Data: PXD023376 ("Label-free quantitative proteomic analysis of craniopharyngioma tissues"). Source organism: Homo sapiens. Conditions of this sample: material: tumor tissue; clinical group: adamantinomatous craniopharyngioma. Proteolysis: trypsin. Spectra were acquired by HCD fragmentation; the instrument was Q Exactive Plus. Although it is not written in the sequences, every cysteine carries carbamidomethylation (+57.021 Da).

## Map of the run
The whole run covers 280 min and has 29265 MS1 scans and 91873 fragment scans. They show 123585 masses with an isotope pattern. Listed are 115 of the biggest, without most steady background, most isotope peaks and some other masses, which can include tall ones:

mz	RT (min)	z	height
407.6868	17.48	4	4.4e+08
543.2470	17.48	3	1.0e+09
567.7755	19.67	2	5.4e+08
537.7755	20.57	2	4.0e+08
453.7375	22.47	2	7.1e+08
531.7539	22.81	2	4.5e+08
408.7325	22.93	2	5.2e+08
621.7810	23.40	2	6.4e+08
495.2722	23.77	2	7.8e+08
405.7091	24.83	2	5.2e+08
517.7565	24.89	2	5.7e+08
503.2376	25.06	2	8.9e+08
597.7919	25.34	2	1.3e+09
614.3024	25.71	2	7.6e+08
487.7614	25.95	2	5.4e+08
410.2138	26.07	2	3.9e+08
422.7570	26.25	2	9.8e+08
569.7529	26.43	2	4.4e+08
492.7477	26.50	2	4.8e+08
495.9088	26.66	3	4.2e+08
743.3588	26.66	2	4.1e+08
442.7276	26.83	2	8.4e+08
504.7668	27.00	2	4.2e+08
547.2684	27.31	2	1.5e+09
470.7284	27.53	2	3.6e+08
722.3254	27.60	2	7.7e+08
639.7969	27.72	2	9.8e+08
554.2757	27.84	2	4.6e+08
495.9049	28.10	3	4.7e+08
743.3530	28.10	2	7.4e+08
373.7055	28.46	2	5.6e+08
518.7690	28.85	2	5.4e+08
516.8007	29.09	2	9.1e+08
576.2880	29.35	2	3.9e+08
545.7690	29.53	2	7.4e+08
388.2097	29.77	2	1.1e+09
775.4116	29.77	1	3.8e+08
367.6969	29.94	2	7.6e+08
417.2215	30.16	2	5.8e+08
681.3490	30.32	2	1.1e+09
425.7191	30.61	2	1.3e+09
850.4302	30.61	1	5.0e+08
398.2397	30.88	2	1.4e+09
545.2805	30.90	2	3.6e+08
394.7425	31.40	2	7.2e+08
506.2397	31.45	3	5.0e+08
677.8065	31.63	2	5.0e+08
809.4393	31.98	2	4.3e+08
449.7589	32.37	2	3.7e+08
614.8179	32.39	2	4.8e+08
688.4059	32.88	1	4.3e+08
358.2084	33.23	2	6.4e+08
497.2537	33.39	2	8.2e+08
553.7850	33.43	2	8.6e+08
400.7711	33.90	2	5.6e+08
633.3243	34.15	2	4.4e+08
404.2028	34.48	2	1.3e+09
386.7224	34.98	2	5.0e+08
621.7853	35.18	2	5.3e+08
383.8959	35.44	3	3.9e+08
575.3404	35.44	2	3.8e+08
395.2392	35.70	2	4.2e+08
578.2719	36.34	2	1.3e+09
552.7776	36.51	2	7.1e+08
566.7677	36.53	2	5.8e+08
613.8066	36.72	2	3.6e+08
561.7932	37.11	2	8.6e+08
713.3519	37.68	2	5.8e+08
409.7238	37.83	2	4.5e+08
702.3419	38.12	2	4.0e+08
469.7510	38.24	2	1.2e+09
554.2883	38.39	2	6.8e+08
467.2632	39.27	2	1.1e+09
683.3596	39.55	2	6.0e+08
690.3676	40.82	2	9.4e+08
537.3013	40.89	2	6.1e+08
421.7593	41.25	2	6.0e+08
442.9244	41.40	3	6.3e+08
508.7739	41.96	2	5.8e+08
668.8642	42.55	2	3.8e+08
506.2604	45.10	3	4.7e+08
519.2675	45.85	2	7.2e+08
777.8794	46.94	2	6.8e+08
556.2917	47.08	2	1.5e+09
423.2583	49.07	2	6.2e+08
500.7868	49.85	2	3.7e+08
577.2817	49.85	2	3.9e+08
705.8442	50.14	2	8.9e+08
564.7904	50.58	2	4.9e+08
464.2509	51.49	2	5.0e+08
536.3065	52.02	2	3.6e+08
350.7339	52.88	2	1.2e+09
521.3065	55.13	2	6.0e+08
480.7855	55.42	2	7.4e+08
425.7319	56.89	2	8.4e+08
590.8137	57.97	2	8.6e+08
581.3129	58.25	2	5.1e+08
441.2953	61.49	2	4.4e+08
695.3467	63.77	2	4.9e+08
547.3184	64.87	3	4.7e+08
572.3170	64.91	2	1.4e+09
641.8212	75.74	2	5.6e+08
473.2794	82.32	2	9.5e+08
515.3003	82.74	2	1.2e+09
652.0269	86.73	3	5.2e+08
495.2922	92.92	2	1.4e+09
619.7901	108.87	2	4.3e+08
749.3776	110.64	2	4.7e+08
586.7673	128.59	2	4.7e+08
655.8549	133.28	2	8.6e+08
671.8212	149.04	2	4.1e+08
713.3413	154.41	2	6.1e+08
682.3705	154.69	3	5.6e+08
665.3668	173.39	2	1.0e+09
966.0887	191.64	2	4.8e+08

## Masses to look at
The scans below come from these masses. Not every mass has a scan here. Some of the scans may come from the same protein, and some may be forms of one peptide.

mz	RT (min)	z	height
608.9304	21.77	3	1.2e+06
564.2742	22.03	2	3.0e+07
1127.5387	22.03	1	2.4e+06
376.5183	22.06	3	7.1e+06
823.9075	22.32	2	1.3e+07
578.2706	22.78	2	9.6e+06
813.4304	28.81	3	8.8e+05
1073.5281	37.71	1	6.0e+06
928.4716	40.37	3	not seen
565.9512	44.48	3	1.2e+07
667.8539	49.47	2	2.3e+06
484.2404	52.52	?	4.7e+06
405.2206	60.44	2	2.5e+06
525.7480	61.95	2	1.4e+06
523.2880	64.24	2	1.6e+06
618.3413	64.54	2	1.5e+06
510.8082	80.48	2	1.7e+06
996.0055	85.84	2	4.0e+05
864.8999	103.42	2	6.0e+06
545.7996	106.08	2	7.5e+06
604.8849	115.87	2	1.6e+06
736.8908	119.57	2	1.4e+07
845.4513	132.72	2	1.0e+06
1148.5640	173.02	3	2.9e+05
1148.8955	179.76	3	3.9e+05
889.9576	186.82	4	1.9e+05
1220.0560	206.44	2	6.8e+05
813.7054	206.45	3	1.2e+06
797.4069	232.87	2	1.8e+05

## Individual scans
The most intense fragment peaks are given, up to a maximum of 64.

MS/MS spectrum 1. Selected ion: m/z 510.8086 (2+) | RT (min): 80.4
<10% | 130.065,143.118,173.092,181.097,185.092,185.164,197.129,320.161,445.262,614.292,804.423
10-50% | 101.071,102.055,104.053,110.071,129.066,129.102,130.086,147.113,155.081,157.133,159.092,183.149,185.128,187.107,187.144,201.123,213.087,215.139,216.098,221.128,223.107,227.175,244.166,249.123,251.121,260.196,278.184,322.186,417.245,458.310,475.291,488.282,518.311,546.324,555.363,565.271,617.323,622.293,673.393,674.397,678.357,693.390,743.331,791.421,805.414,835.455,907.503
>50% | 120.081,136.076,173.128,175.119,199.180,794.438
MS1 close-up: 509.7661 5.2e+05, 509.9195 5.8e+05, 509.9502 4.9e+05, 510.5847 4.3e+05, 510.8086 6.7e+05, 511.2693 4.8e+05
Candidate peptides: {"LLTFASQLK": 0.99}
Peak identities:
  147.113 y1+ +K
  260.196 y2+ +L
  693.390 y6+
  794.438 y7+ +T
  227.175 b2+ +LL
  475.291 b4+ +TF
  546.324 b5+ +A
  129.102 y1-H2O+
  130.086 y1-NH3+
  445.262 y8-H2O++
  199.180 a2+
  320.161 internal TFA
  101.071 immonium Q
  120.081 immonium F

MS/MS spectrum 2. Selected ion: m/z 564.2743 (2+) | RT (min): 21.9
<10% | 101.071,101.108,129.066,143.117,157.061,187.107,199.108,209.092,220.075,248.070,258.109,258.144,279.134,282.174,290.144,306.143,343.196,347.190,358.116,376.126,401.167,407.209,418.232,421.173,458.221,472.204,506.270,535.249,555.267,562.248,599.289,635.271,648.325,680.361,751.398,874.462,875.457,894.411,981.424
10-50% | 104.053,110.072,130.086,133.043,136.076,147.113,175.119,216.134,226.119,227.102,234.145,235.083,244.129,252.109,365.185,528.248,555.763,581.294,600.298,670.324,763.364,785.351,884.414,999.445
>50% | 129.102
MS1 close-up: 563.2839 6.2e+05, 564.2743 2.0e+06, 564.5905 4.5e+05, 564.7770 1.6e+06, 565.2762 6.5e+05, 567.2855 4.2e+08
Candidate peptides: {"KDVDAAYMSK": 0.99}
Peak identities:
  147.113 y1+ +K
  234.145 y2+ +S
  365.185 y3+ +M
  528.248 y4+ +Y
  599.289 y5+ +A
  670.324 y6+ +A
  785.351 y7+ +D
  884.414 y8+ +V
  999.445 y9+ +D
  244.129 b2+ +KD
  343.196 b3+ +V
  458.221 b4+ +D
  600.298 b6+ +AA
  763.364 b7+ +Y
  894.411 b8+ +M
  129.102 y1-H2O+
  130.086 y1-NH3+
  226.119 b2-H2O+
  227.102 b2-NH3+
  101.108 a1+
  216.134 a2+
  555.267 p-H2O++
  555.763 p-NH3++
  258.109 internal DAA
  306.143 internal AAY
  401.167 internal DVDA
  421.173 internal DAAY
  104.053 immonium M
  136.076 immonium Y

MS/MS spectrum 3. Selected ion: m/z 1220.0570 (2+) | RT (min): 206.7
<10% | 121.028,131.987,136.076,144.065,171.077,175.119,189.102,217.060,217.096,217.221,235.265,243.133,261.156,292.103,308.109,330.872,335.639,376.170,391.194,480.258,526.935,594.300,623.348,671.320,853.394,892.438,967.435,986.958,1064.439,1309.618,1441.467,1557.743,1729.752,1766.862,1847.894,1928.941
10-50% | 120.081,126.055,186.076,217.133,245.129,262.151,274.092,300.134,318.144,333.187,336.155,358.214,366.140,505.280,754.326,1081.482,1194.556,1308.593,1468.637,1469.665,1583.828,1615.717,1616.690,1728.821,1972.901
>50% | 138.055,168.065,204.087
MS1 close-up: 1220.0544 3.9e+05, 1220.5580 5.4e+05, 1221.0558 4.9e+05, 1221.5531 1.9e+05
Candidate peptides: {"FSTMPFLFCNINNVCNFASR": 0.99}
Peak identities:
  175.119 y1+ +R
  262.151 y2+ +S
  333.187 y3+ +A
  480.258 y4+ +F
  594.300 y5+ +N
  754.326 y6+ +C
  853.394 y7+ +V
  967.435 y8+ +N
  1081.482 y9+ +N
  1194.556 y10+ +I
  1308.593 y11+ +N
  1468.637 y12+ +C
  1615.717 y13+ +F
  1728.821 y14+ +L
  1972.901 y16+ +PF
  986.958 y16++
  336.155 b3+ +FST
  245.129 y2-NH3+
  1064.439 y9-NH3+
  217.096 b2-H2O+
  318.144 b3-H2O+
  358.214 internal PFL
  376.170 internal MPF
  505.280 internal PFLF
  120.081 immonium F

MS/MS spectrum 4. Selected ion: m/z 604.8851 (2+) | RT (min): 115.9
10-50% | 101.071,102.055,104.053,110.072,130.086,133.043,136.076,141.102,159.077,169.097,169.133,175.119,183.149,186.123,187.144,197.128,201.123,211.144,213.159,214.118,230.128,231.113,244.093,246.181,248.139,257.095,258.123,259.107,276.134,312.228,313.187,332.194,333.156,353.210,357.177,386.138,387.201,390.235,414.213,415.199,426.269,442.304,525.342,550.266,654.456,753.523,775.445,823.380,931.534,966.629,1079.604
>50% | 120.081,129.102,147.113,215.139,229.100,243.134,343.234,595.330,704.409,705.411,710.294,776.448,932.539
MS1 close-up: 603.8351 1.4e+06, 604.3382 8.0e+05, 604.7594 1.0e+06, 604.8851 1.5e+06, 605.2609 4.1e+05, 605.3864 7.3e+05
Candidate peptides: {"IENVVLVVPVK": 0.99}
Peak identities:
  147.113 y1+ +K
  246.181 y2+ +V
  343.234 y3+ +P
  442.304 y4+ +V
  654.456 y6+ +LV
  753.523 y7+ +V
  966.629 y9+ +NV
  243.134 b2+ +IE
  357.177 b3+ +N
  129.102 y1-H2O+
  130.086 y1-NH3+
  215.139 a2+
  312.228 internal VVL
  313.187 internal NVV
  426.269 internal NVVL
  102.055 immonium E
Likely also present: QFGVAPFTIAR, 2+, precursor 603.83. Ions: y1+ 175.119, b2+ 276.134, b3+ 333.156, y6+ 704.409, y7+ 775.445, y9+ 931.534

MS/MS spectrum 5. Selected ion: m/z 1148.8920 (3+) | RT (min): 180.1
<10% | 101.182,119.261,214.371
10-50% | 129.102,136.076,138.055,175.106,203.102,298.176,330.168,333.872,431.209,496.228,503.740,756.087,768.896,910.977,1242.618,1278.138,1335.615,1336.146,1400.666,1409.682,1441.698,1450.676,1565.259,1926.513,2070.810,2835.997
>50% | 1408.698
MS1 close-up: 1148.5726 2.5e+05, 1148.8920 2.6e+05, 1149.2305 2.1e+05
Candidate peptides: {"TTIDLTEDEN[Deamidated]QYSIGNLKPDTEYEVSLISR": 0.55, "TTIDLTEDENQ[Deamidated]YSIGNLKPDTEYEVSLISR": 0.10, "TTIDLTEDENQYSIGNLKPDTEYEVSLISR picked at isotope +1": 0.05, "something else": 0.30}
Peak identities for the leading candidate:
  1408.698 y12+
  768.896 y13++ +K
  910.977 y16++ +GNL
  1336.146 y23++
  1400.666 y24++ +E
  1565.259 y27++ +DLT
  203.102 b2+ +TT
  431.209 b4+ +ID
  298.176 b3-H2O+
  175.106 a2+
  330.168 internal TID
  136.076 immonium Y

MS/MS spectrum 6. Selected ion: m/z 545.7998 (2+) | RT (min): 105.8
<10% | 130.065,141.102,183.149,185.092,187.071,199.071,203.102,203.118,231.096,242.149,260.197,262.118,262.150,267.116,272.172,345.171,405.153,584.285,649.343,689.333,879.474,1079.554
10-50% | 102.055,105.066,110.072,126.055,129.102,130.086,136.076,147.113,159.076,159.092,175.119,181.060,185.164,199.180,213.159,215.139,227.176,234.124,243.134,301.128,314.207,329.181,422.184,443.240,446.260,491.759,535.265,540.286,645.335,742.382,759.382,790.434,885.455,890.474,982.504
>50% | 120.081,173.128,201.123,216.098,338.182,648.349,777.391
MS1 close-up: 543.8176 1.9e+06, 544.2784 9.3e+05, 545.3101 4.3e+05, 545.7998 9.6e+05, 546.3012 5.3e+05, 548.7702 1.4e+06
Candidate peptides: {"LSIQLQM[Oxidation]NK": 0.98}
Peak identities:
  147.113 y1+ +K
  777.391 y6+
  890.474 y7+ +I
  201.123 b2+ +LS
  314.207 b3+ +I
  129.102 y1-H2O+
  130.086 y1-NH3+
  173.128 a2+
  329.181 internal SIQ

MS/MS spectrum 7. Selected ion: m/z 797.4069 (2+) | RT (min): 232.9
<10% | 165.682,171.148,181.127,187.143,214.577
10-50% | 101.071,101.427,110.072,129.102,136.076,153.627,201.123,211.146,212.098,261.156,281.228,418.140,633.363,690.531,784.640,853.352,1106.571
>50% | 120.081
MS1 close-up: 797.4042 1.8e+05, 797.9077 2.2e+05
Candidate peptides: {"KNEDLKQM[Oxidation]LESNK picked at isotope +1": 0.60, "something else": 0.40}
Peak identities:
  261.156 y2+ +NK
  1106.571 y9+
  129.102 y1-H2O+
  101.071 immonium Q

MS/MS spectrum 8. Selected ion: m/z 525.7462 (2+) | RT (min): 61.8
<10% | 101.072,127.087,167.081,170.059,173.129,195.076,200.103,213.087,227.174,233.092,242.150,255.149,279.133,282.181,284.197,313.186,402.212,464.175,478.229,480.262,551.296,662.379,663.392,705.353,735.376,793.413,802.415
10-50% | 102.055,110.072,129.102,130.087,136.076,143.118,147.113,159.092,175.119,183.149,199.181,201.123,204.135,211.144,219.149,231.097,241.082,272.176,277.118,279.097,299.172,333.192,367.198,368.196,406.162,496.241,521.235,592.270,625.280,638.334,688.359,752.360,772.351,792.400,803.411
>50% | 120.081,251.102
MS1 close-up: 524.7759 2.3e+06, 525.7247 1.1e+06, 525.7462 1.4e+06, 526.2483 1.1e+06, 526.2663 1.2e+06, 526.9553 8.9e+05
Candidate peptides: {"EEGPSAFWK": 0.99}
Peak identities:
  147.113 y1+ +K
  333.192 y2+ +W
  480.262 y3+ +F
  551.296 y4+ +A
  638.334 y5+ +S
  735.376 y6+ +P
  368.196 y6++
  792.400 y7+ +G
  129.102 y1-H2O+
  130.087 y1-NH3+
  241.082 b2-H2O+
  102.055 a1+
  231.097 a2+
  120.081 immonium F
  159.092 immonium W
Likely also present: DYFEEYGK, 2+, precursor 525.72. Ions: y2+ 204.135, b2+ 279.097, y3+ 367.198, y4+ 496.241, y5+ 625.280, y6+ 772.351

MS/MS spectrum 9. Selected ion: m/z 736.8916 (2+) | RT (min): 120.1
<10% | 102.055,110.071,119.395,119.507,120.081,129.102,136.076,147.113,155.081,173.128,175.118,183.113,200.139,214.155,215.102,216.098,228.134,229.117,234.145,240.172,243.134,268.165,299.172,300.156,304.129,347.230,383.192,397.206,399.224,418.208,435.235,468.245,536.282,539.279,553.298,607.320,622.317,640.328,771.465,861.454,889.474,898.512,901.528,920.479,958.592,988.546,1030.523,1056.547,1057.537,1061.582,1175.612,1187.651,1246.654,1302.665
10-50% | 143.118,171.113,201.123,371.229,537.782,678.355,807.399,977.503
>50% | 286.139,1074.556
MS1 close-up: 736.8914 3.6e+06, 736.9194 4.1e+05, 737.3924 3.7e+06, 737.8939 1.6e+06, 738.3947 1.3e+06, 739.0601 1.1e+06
Candidate peptides: {"AVDIPGLEAATPYR": 0.99}
Peak identities:
  175.118 y1+ +R
  435.235 y3+ +PY
  536.282 y4+ +T
  607.320 y5+ +A
  678.355 y6+ +A
  807.399 y7+ +E
  920.479 y8+ +L
  977.503 y9+ +G
  1074.556 y10+ +P
  537.782 y10++
  1302.665 y12+ +DI
  171.113 b2+ +AV
  286.139 b3+ +D
  399.224 b4+ +I
  553.298 b6+ +PG
  418.208 y3-NH3+
  1056.547 y10-H2O+
  1057.537 y10-NH3+
  143.118 a2+
  371.229 a4+
  155.081 internal PG
  201.123 internal DI-CO
  215.102 internal VD
  229.117 internal DI
  243.134 internal LE
  268.165 internal IPG
  300.156 internal GLE
  383.192 internal DIPG
  397.206 internal PGLE
  468.245 internal PGLEA
  539.279 internal PGLEAA
  102.055 immonium E
  136.076 immonium Y

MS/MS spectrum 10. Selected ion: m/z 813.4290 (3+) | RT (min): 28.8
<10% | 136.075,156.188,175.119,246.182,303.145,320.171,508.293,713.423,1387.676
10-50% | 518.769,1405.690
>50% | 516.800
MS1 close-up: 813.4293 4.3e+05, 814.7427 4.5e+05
Candidate peptides: unassigned

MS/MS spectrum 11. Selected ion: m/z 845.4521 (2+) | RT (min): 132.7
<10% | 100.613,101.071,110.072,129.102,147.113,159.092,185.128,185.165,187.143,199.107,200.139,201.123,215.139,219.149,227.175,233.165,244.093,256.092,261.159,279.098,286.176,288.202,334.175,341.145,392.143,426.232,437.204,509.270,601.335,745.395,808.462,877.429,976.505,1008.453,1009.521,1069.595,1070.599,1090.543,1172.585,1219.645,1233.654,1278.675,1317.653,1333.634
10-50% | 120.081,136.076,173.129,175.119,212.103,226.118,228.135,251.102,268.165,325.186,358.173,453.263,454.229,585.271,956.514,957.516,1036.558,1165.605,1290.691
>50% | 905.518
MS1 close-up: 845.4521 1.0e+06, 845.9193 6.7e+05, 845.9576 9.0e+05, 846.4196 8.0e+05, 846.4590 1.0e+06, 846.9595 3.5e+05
Candidate peptides: {"SIPNLEMPPATGPLPR": 0.90}
Peak identities:
  175.119 y1+ +R
  808.462 y8+
  905.518 y9+ +P
  453.263 y9++
  1036.558 y10+ +M
  1165.605 y11+ +E
  1278.675 y12+ +L
  745.395 y14++ +PN
  201.123 b2+ +SI
  173.129 a2+
  268.165 internal GPL
  325.186 internal IPN
  454.229 internal PNLE
  585.271 internal PNLEM

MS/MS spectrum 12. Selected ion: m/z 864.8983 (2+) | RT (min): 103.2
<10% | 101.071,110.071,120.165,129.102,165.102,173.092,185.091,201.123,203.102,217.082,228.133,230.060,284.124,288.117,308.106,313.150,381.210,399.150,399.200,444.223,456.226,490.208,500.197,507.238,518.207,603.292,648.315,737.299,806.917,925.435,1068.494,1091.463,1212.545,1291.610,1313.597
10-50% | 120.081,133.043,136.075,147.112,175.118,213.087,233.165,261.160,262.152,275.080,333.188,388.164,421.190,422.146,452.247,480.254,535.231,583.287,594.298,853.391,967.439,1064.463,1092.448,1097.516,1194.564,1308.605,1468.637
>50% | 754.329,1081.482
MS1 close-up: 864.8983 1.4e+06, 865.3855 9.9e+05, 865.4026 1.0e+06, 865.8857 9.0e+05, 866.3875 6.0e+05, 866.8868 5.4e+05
Relative to scan 3, the neutral mass is about 710.32 Da lighter. The peaks in common include scan 3's y5+, y6+, y7+, y8+, y9+, y10+, y11+ and y12+.
Candidate peptides: {"LFCNINNVCNFASR": 0.99}
Peak identities:
  175.118 y1+ +R
  262.152 y2+ +S
  333.188 y3+ +A
  480.254 y4+ +F
  594.298 y5+ +N
  754.329 y6+ +C
  853.391 y7+ +V
  967.439 y8+ +N
  1081.482 y9+ +N
  1194.564 y10+ +I
  1308.605 y11+ +N
  1468.637 y12+ +C
  261.160 b2+ +LF
  421.190 b3+ +C
  535.231 b4+ +N
  648.315 b5+ +I
  737.299 y6-NH3+
  1064.463 y9-NH3+
  518.207 b4-NH3+
  233.165 a2+
  507.238 a4+
  228.133 internal NI
  275.080 internal CN
  308.106 internal FC
  388.164 internal CNI
  422.146 internal FCN
  120.081 immonium F
  133.043 immonium C(cam)

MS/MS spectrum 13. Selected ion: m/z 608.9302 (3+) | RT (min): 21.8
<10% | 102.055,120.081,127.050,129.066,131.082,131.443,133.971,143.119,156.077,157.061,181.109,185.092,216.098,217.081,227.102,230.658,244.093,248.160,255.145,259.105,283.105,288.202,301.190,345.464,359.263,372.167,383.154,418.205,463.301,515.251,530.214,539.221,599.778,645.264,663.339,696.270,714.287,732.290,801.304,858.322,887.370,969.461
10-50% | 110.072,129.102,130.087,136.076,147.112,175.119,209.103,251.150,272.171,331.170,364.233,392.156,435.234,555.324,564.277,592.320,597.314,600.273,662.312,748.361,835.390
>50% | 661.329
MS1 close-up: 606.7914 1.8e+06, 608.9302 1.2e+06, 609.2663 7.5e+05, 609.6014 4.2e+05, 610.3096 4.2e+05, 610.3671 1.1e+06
Candidate peptides: {"HAYEGSSSGNSSPEYPR": 0.99}
Peak identities:
  175.119 y1+ +R
  272.171 y2+ +P
  435.234 y3+ +Y
  564.277 y4+ +E
  661.329 y5+ +P
  331.170 y5++
  748.361 y6+ +S
  835.390 y7+ +S
  209.103 b2+ +HA
  372.167 b3+ +Y
  645.264 b6+ +EGS
  732.290 b7+ +S
  255.145 y2-NH3+
  714.287 b7-H2O+
  530.214 b11-H2O++
  181.109 a2+
  185.092 internal SP
  227.102 internal PE
  259.105 internal SGN
  102.055 immonium E
  110.072 immonium H
  136.076 immonium Y

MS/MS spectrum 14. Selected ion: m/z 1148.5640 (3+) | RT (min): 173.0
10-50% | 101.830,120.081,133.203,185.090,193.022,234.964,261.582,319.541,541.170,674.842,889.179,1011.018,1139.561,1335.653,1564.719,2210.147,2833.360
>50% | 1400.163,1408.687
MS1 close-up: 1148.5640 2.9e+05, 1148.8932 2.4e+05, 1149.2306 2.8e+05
Candidate peptides: {"TTIDLTEDENQYSIGNLKPDTEYEVSLISR": 0.60, "something else": 0.40}
Peak identities:
  1408.687 y12+
  1011.018 y18++
  1335.653 y23++
  1400.163 y24++ +E
  1564.719 y27++ +DLT
  185.090 b2-H2O+

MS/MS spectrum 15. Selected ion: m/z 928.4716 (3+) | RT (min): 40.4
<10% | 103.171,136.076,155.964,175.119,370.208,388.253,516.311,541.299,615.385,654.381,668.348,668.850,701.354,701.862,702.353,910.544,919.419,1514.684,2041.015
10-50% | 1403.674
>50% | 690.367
Candidate peptides: {"LRPWDFQSHLVFCRFDKFLDR picked at isotope +1": 0.60, "something else": 0.40}
Peak identities:
  175.119 y1+ +R
  1403.674 y10+
  702.353 y10++
  668.348 b5+
  690.367 b11++

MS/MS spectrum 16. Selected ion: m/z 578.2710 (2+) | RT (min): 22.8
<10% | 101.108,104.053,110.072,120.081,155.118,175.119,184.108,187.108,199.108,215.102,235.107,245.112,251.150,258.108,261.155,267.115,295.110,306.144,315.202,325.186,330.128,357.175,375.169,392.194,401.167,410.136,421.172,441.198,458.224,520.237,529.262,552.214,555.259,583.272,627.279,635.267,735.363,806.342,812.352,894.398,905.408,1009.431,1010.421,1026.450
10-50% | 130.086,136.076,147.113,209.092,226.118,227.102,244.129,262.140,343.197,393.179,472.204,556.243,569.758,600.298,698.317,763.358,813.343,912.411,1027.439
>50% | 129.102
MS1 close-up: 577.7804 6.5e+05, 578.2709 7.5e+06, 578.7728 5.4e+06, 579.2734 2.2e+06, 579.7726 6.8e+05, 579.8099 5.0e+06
Relative to scan 2, this peptide measures about 27.99 Da heavier. Shared peaks include scan 2's b2+, b3+, b4+, b6+, b7+, b8+ and y1+. Moved by the same mass: scan 2's y2+ to 262.140, y3+ to 393.179, y4+ to 556.243, y5+ to 627.279, y6+ to 698.317.
Candidate peptides: {"KDVDAAYMS[Formyl]K": 0.90}
Peak identities:
  147.113 y1+ +K
  262.140 y2+ +S[Formyl]
  393.179 y3+ +M
  556.243 y4+ +Y
  627.279 y5+ +A
  698.317 y6+ +A
  813.343 y7+ +D
  912.411 y8+ +V
  1027.439 y9+ +D
  244.129 b2+ +KD
  343.197 b3+ +V
  458.224 b4+ +D
  529.262 b5+ +A
  600.298 b6+ +A
  763.358 b7+ +Y
  894.398 b8+ +M
  1009.431 b9+ +S[Formyl]
  129.102 y1-H2O+
  130.086 y1-NH3+
  245.112 y2-NH3+
  375.169 y3-H2O+
  1010.421 y9-NH3+
  226.118 b2-H2O+
  227.102 b2-NH3+
  325.186 b3-H2O+
  441.198 b4-NH3+
  583.272 b6-NH3+
  101.108 a1+
  315.202 a3+
  735.363 a7+
  569.758 p-NH3++
  187.108 internal DV-CO
  215.102 internal DV
  235.107 internal AY
  258.108 internal DAA
  267.115 internal YM-CO
  295.110 internal YM
  306.144 internal AAY
  330.128 internal DVD
  357.175 internal VDAA
  401.167 internal DVDA
  410.136 internal YMS[Formyl]
  421.172 internal DAAY
  104.053 immonium M
  136.076 immonium Y

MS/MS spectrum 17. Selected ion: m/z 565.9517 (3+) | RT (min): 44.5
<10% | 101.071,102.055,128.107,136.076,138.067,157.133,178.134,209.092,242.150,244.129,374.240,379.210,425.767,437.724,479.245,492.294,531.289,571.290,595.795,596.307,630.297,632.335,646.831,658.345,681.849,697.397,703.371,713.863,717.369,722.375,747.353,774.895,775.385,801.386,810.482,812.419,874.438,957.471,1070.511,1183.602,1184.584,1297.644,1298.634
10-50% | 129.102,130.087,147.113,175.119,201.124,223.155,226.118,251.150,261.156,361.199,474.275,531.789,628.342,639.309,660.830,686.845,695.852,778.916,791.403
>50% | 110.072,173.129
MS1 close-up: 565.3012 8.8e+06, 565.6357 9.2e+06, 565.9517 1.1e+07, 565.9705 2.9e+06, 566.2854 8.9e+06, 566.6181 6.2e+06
Candidate peptides: none found

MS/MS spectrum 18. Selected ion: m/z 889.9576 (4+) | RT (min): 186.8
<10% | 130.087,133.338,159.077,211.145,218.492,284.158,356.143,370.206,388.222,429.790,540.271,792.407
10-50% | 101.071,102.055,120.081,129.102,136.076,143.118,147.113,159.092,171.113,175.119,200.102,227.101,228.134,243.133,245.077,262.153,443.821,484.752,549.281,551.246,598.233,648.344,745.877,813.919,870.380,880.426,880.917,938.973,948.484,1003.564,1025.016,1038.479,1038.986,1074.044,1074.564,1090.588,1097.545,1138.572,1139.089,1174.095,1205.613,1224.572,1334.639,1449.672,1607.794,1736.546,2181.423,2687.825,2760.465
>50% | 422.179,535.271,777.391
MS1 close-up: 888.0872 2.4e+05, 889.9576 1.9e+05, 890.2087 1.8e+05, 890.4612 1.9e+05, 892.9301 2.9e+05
Candidate peptides: {"QSKPVTTPEEIAQVATISAN[Deamidated]GDKEIGNIISDAMK": 0.85, "something else": 0.15}
Peak identities:
  147.113 y1+ +K
  551.246 y5+
  948.484 y9+
  745.877 y14++
  938.973 y18++
  1025.016 y20++ +AT
  1074.564 y21++ +V
  1138.572 y22++ +Q
  1174.095 y23++ +A
  484.752 b9++
  1097.545 b10+ +E
  549.281 b10++
  129.102 y1-H2O+
  130.087 y1-NH3+
  262.153 b5-NH3++
  540.271 b10-H2O++
  101.071 a1+
  102.055 immonium E

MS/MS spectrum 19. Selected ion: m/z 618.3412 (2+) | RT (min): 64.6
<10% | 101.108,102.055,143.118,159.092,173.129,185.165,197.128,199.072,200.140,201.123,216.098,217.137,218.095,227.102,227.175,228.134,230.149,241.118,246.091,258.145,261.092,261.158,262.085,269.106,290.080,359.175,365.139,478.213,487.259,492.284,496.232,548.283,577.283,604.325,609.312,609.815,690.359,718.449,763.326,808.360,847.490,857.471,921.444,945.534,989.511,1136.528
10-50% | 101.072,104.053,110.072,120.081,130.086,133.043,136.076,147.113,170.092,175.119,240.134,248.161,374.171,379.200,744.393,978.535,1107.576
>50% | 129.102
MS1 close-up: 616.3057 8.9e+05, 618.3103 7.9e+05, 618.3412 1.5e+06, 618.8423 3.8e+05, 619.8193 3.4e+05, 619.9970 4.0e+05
Candidate peptides: {"KEMELLIMTK": 0.99}
Peak identities:
  147.113 y1+ +K
  248.161 y2+ +T
  379.200 y3+ +M
  492.284 y4+ +I
  718.449 y6+ +LL
  847.490 y7+ +E
  978.535 y8+ +M
  1107.576 y9+ +E
  258.145 b2+ +KE
  744.393 b6+
  857.471 b7+ +I
  129.102 y1-H2O+
  130.086 y1-NH3+
  240.134 b2-H2O+
  241.118 b2-NH3+
  101.108 a1+
  230.149 a2+
  374.171 internal MEL
  487.259 internal MELL
  102.055 immonium E
  104.053 immonium M

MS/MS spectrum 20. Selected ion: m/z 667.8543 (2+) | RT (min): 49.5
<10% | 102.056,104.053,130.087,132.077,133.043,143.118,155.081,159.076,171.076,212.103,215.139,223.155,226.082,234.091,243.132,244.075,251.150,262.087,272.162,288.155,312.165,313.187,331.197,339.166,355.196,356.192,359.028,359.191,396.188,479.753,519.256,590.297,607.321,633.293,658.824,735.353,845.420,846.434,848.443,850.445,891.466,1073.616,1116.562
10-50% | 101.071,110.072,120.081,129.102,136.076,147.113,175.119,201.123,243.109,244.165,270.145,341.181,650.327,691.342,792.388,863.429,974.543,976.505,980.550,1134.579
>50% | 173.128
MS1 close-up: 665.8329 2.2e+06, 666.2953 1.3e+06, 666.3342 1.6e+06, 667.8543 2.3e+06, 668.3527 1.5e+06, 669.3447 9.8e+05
Candidate peptides: {"TVSAIATTAMGSPK": 0.99}
Peak identities:
  147.113 y1+ +K
  244.165 y2+ +P
  331.197 y3+ +S
  519.256 y5+ +MG
  590.297 y6+ +A
  691.342 y7+ +T
  792.388 y8+ +T
  863.429 y9+ +A
  976.505 y10+ +I
  1134.579 y12+ +SA
  201.123 b2+ +TV
  288.155 b3+ +S
  359.191 b4+ +A
  129.102 y1-H2O+
  130.087 y1-NH3+
  313.187 y3-H2O+
  845.420 y9-H2O+
  479.753 y10-H2O++
  1116.562 y12-H2O+
  270.145 b3-H2O+
  341.181 b4-H2O+
  173.128 a2+
  159.076 internal SA
  272.162 internal SAI
  104.053 immonium M

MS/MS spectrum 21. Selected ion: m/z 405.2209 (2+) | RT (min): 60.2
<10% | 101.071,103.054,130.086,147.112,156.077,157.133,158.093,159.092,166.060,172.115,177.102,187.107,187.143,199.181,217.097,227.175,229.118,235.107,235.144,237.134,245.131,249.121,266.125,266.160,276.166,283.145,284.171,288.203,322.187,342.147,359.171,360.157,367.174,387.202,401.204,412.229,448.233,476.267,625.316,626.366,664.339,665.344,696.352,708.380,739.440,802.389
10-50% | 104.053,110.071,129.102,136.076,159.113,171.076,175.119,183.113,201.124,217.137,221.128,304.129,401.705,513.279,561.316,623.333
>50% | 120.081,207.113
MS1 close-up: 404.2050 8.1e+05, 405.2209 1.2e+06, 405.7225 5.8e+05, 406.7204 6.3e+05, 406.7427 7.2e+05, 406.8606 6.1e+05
Candidate peptides: {"SVFMGLR": 0.35, "something else": 0.65}
Peak identities:
  175.119 y1+ +R
  288.203 y2+ +L
  476.267 y4+ +MG
  623.333 y5+ +F
  187.107 b2+ +SV
  158.093 y1-NH3+
  159.113 a2+
  104.053 immonium M
  120.081 immonium F

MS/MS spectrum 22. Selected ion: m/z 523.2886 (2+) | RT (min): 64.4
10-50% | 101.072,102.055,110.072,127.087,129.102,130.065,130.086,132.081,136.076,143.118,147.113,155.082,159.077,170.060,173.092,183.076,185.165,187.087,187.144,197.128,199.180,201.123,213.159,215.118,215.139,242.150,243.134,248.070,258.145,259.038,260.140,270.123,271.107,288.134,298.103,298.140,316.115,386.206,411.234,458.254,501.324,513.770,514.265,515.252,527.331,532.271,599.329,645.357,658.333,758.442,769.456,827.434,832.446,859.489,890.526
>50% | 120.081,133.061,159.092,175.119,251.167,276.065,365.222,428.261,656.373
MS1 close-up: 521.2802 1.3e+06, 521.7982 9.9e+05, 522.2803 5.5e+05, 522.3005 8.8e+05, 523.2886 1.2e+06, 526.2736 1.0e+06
Candidate peptides: {"WTLLQEQK": 0.99}
Peak identities:
  147.113 y1+ +K
  532.271 y4+ +QEQ
  645.357 y5+ +L
  758.442 y6+ +L
  859.489 y7+ +T
  288.134 b2+ +WT
  129.102 y1-H2O+
  130.086 y1-NH3+
  258.145 y2-NH3+
  386.206 y3-H2O+
  514.265 y4-H2O+
  270.123 b2-H2O+
  260.140 a2+
  101.072 immonium Q
  102.055 immonium E
  159.092 immonium W

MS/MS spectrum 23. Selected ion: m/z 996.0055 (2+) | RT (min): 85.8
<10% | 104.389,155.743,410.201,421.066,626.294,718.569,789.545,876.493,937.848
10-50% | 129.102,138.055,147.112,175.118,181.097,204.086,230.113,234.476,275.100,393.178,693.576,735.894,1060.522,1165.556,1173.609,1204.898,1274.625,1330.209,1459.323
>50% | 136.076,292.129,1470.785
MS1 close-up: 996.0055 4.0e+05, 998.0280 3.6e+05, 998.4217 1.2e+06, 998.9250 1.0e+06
Candidate peptides: {"YQTQPVTLGEVEQVQSGK": 0.90}
Peak identities:
  147.112 y1+ +K
  1060.522 y10+
  1173.609 y11+ +L
  1470.785 y14+ +PVT
  735.894 y14++
  292.129 b2+ +YQ
  393.178 b3+ +T
  129.102 y1-H2O+
  275.100 b2-NH3+
  230.113 internal QT
  136.076 immonium Y

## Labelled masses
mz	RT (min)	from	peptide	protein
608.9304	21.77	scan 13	HAYEGSSSGNSSPEYPR	COL17A1
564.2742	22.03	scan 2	KDVDAAYMSK	KRT7 (or a close relative)
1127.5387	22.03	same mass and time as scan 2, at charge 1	KDVDAAYMSK	KRT7 (or a close relative)
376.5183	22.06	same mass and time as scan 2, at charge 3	KDVDAAYMSK	KRT7 (or a close relative)
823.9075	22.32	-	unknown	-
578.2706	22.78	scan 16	KDVDAAYMS[Formyl]K	KRT7 (or a close relative)
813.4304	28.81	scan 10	unknown	-
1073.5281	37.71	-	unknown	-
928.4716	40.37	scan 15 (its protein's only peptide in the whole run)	LRPWDFQSHLVFCRFDKFLDR picked at isotope +1 (uncertain)	DNAH11, if the peptide is right (rests on one peptide)
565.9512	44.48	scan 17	unknown	-
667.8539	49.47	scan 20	TVSAIATTAMGSPK	TNC
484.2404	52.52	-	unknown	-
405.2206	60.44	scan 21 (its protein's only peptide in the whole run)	SVFMGLR (only a guess)	RFX2 (or a close relative), if the peptide is right (rests on one peptide)
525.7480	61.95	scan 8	EEGPSAFWK	SLC25A12
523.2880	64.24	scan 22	WTLLQEQK	KRT7 (or a close relative)
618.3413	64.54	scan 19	KEMELLIMTK	COL17A1
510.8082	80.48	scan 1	LLTFASQLK	SLC12A4 (or a close relative)
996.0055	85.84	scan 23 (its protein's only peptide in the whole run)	YQTQPVTLGEVEQVQSGK	SVIL (rests on one peptide)
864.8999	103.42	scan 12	LFCNINNVCNFASR	COL4A1
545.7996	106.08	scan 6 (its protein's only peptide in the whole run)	LSIQLQM[Oxidation]NK	SENP6 (rests on one peptide)
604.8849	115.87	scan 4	IENVVLVVPVK	XPNPEP1
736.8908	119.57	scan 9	AVDIPGLEAATPYR	TNC
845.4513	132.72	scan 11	SIPNLEMPPATGPLPR	KIAA1217
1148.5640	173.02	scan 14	TTIDLTEDENQYSIGNLKPDTEYEVSLISR (uncertain)	TNC, if the peptide is right
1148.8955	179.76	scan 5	TTIDLTEDEN[Deamidated]QYSIGNLKPDTEYEVSLISR (uncertain)	TNC, if the peptide is right
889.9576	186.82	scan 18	QSKPVTTPEEIAQVATISAN[Deamidated]GDKEIGNIISDAMK	HSPD1
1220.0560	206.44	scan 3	FSTMPFLFCNINNVCNFASR	COL4A1
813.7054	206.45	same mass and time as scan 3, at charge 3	FSTMPFLFCNINNVCNFASR	COL4A1
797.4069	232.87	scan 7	KNEDLKQM[Oxidation]LESNK picked at isotope +1 (uncertain)	AP3B1, if the peptide is right

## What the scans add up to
- Scans 2, 16 and 22: 2 peptides of Keratin, type II cytoskeletal 7 (KRT7, P08729). These scans cover residues 123-130 and 199-208 of its 469 residues.
- Scans 3 and 12: 2 peptides of Collagen alpha-1(IV) chain (COL4A1, P02462). These scans cover residues 1497-1516 of its 1669 residues.
- Scans 9 and 20: 2 peptides of Tenascin (TNC, P24821). These scans cover residues 1401-1414 and 1701-1714 of its 2201 residues. Scans 5 and 14 may belong here too.
- Scans 13 and 19: 2 peptides of Collagen alpha-1(XVII) chain (COL17A1, Q9UMD9). These scans cover residues 107-123 and 356-365 of its 1497 residues.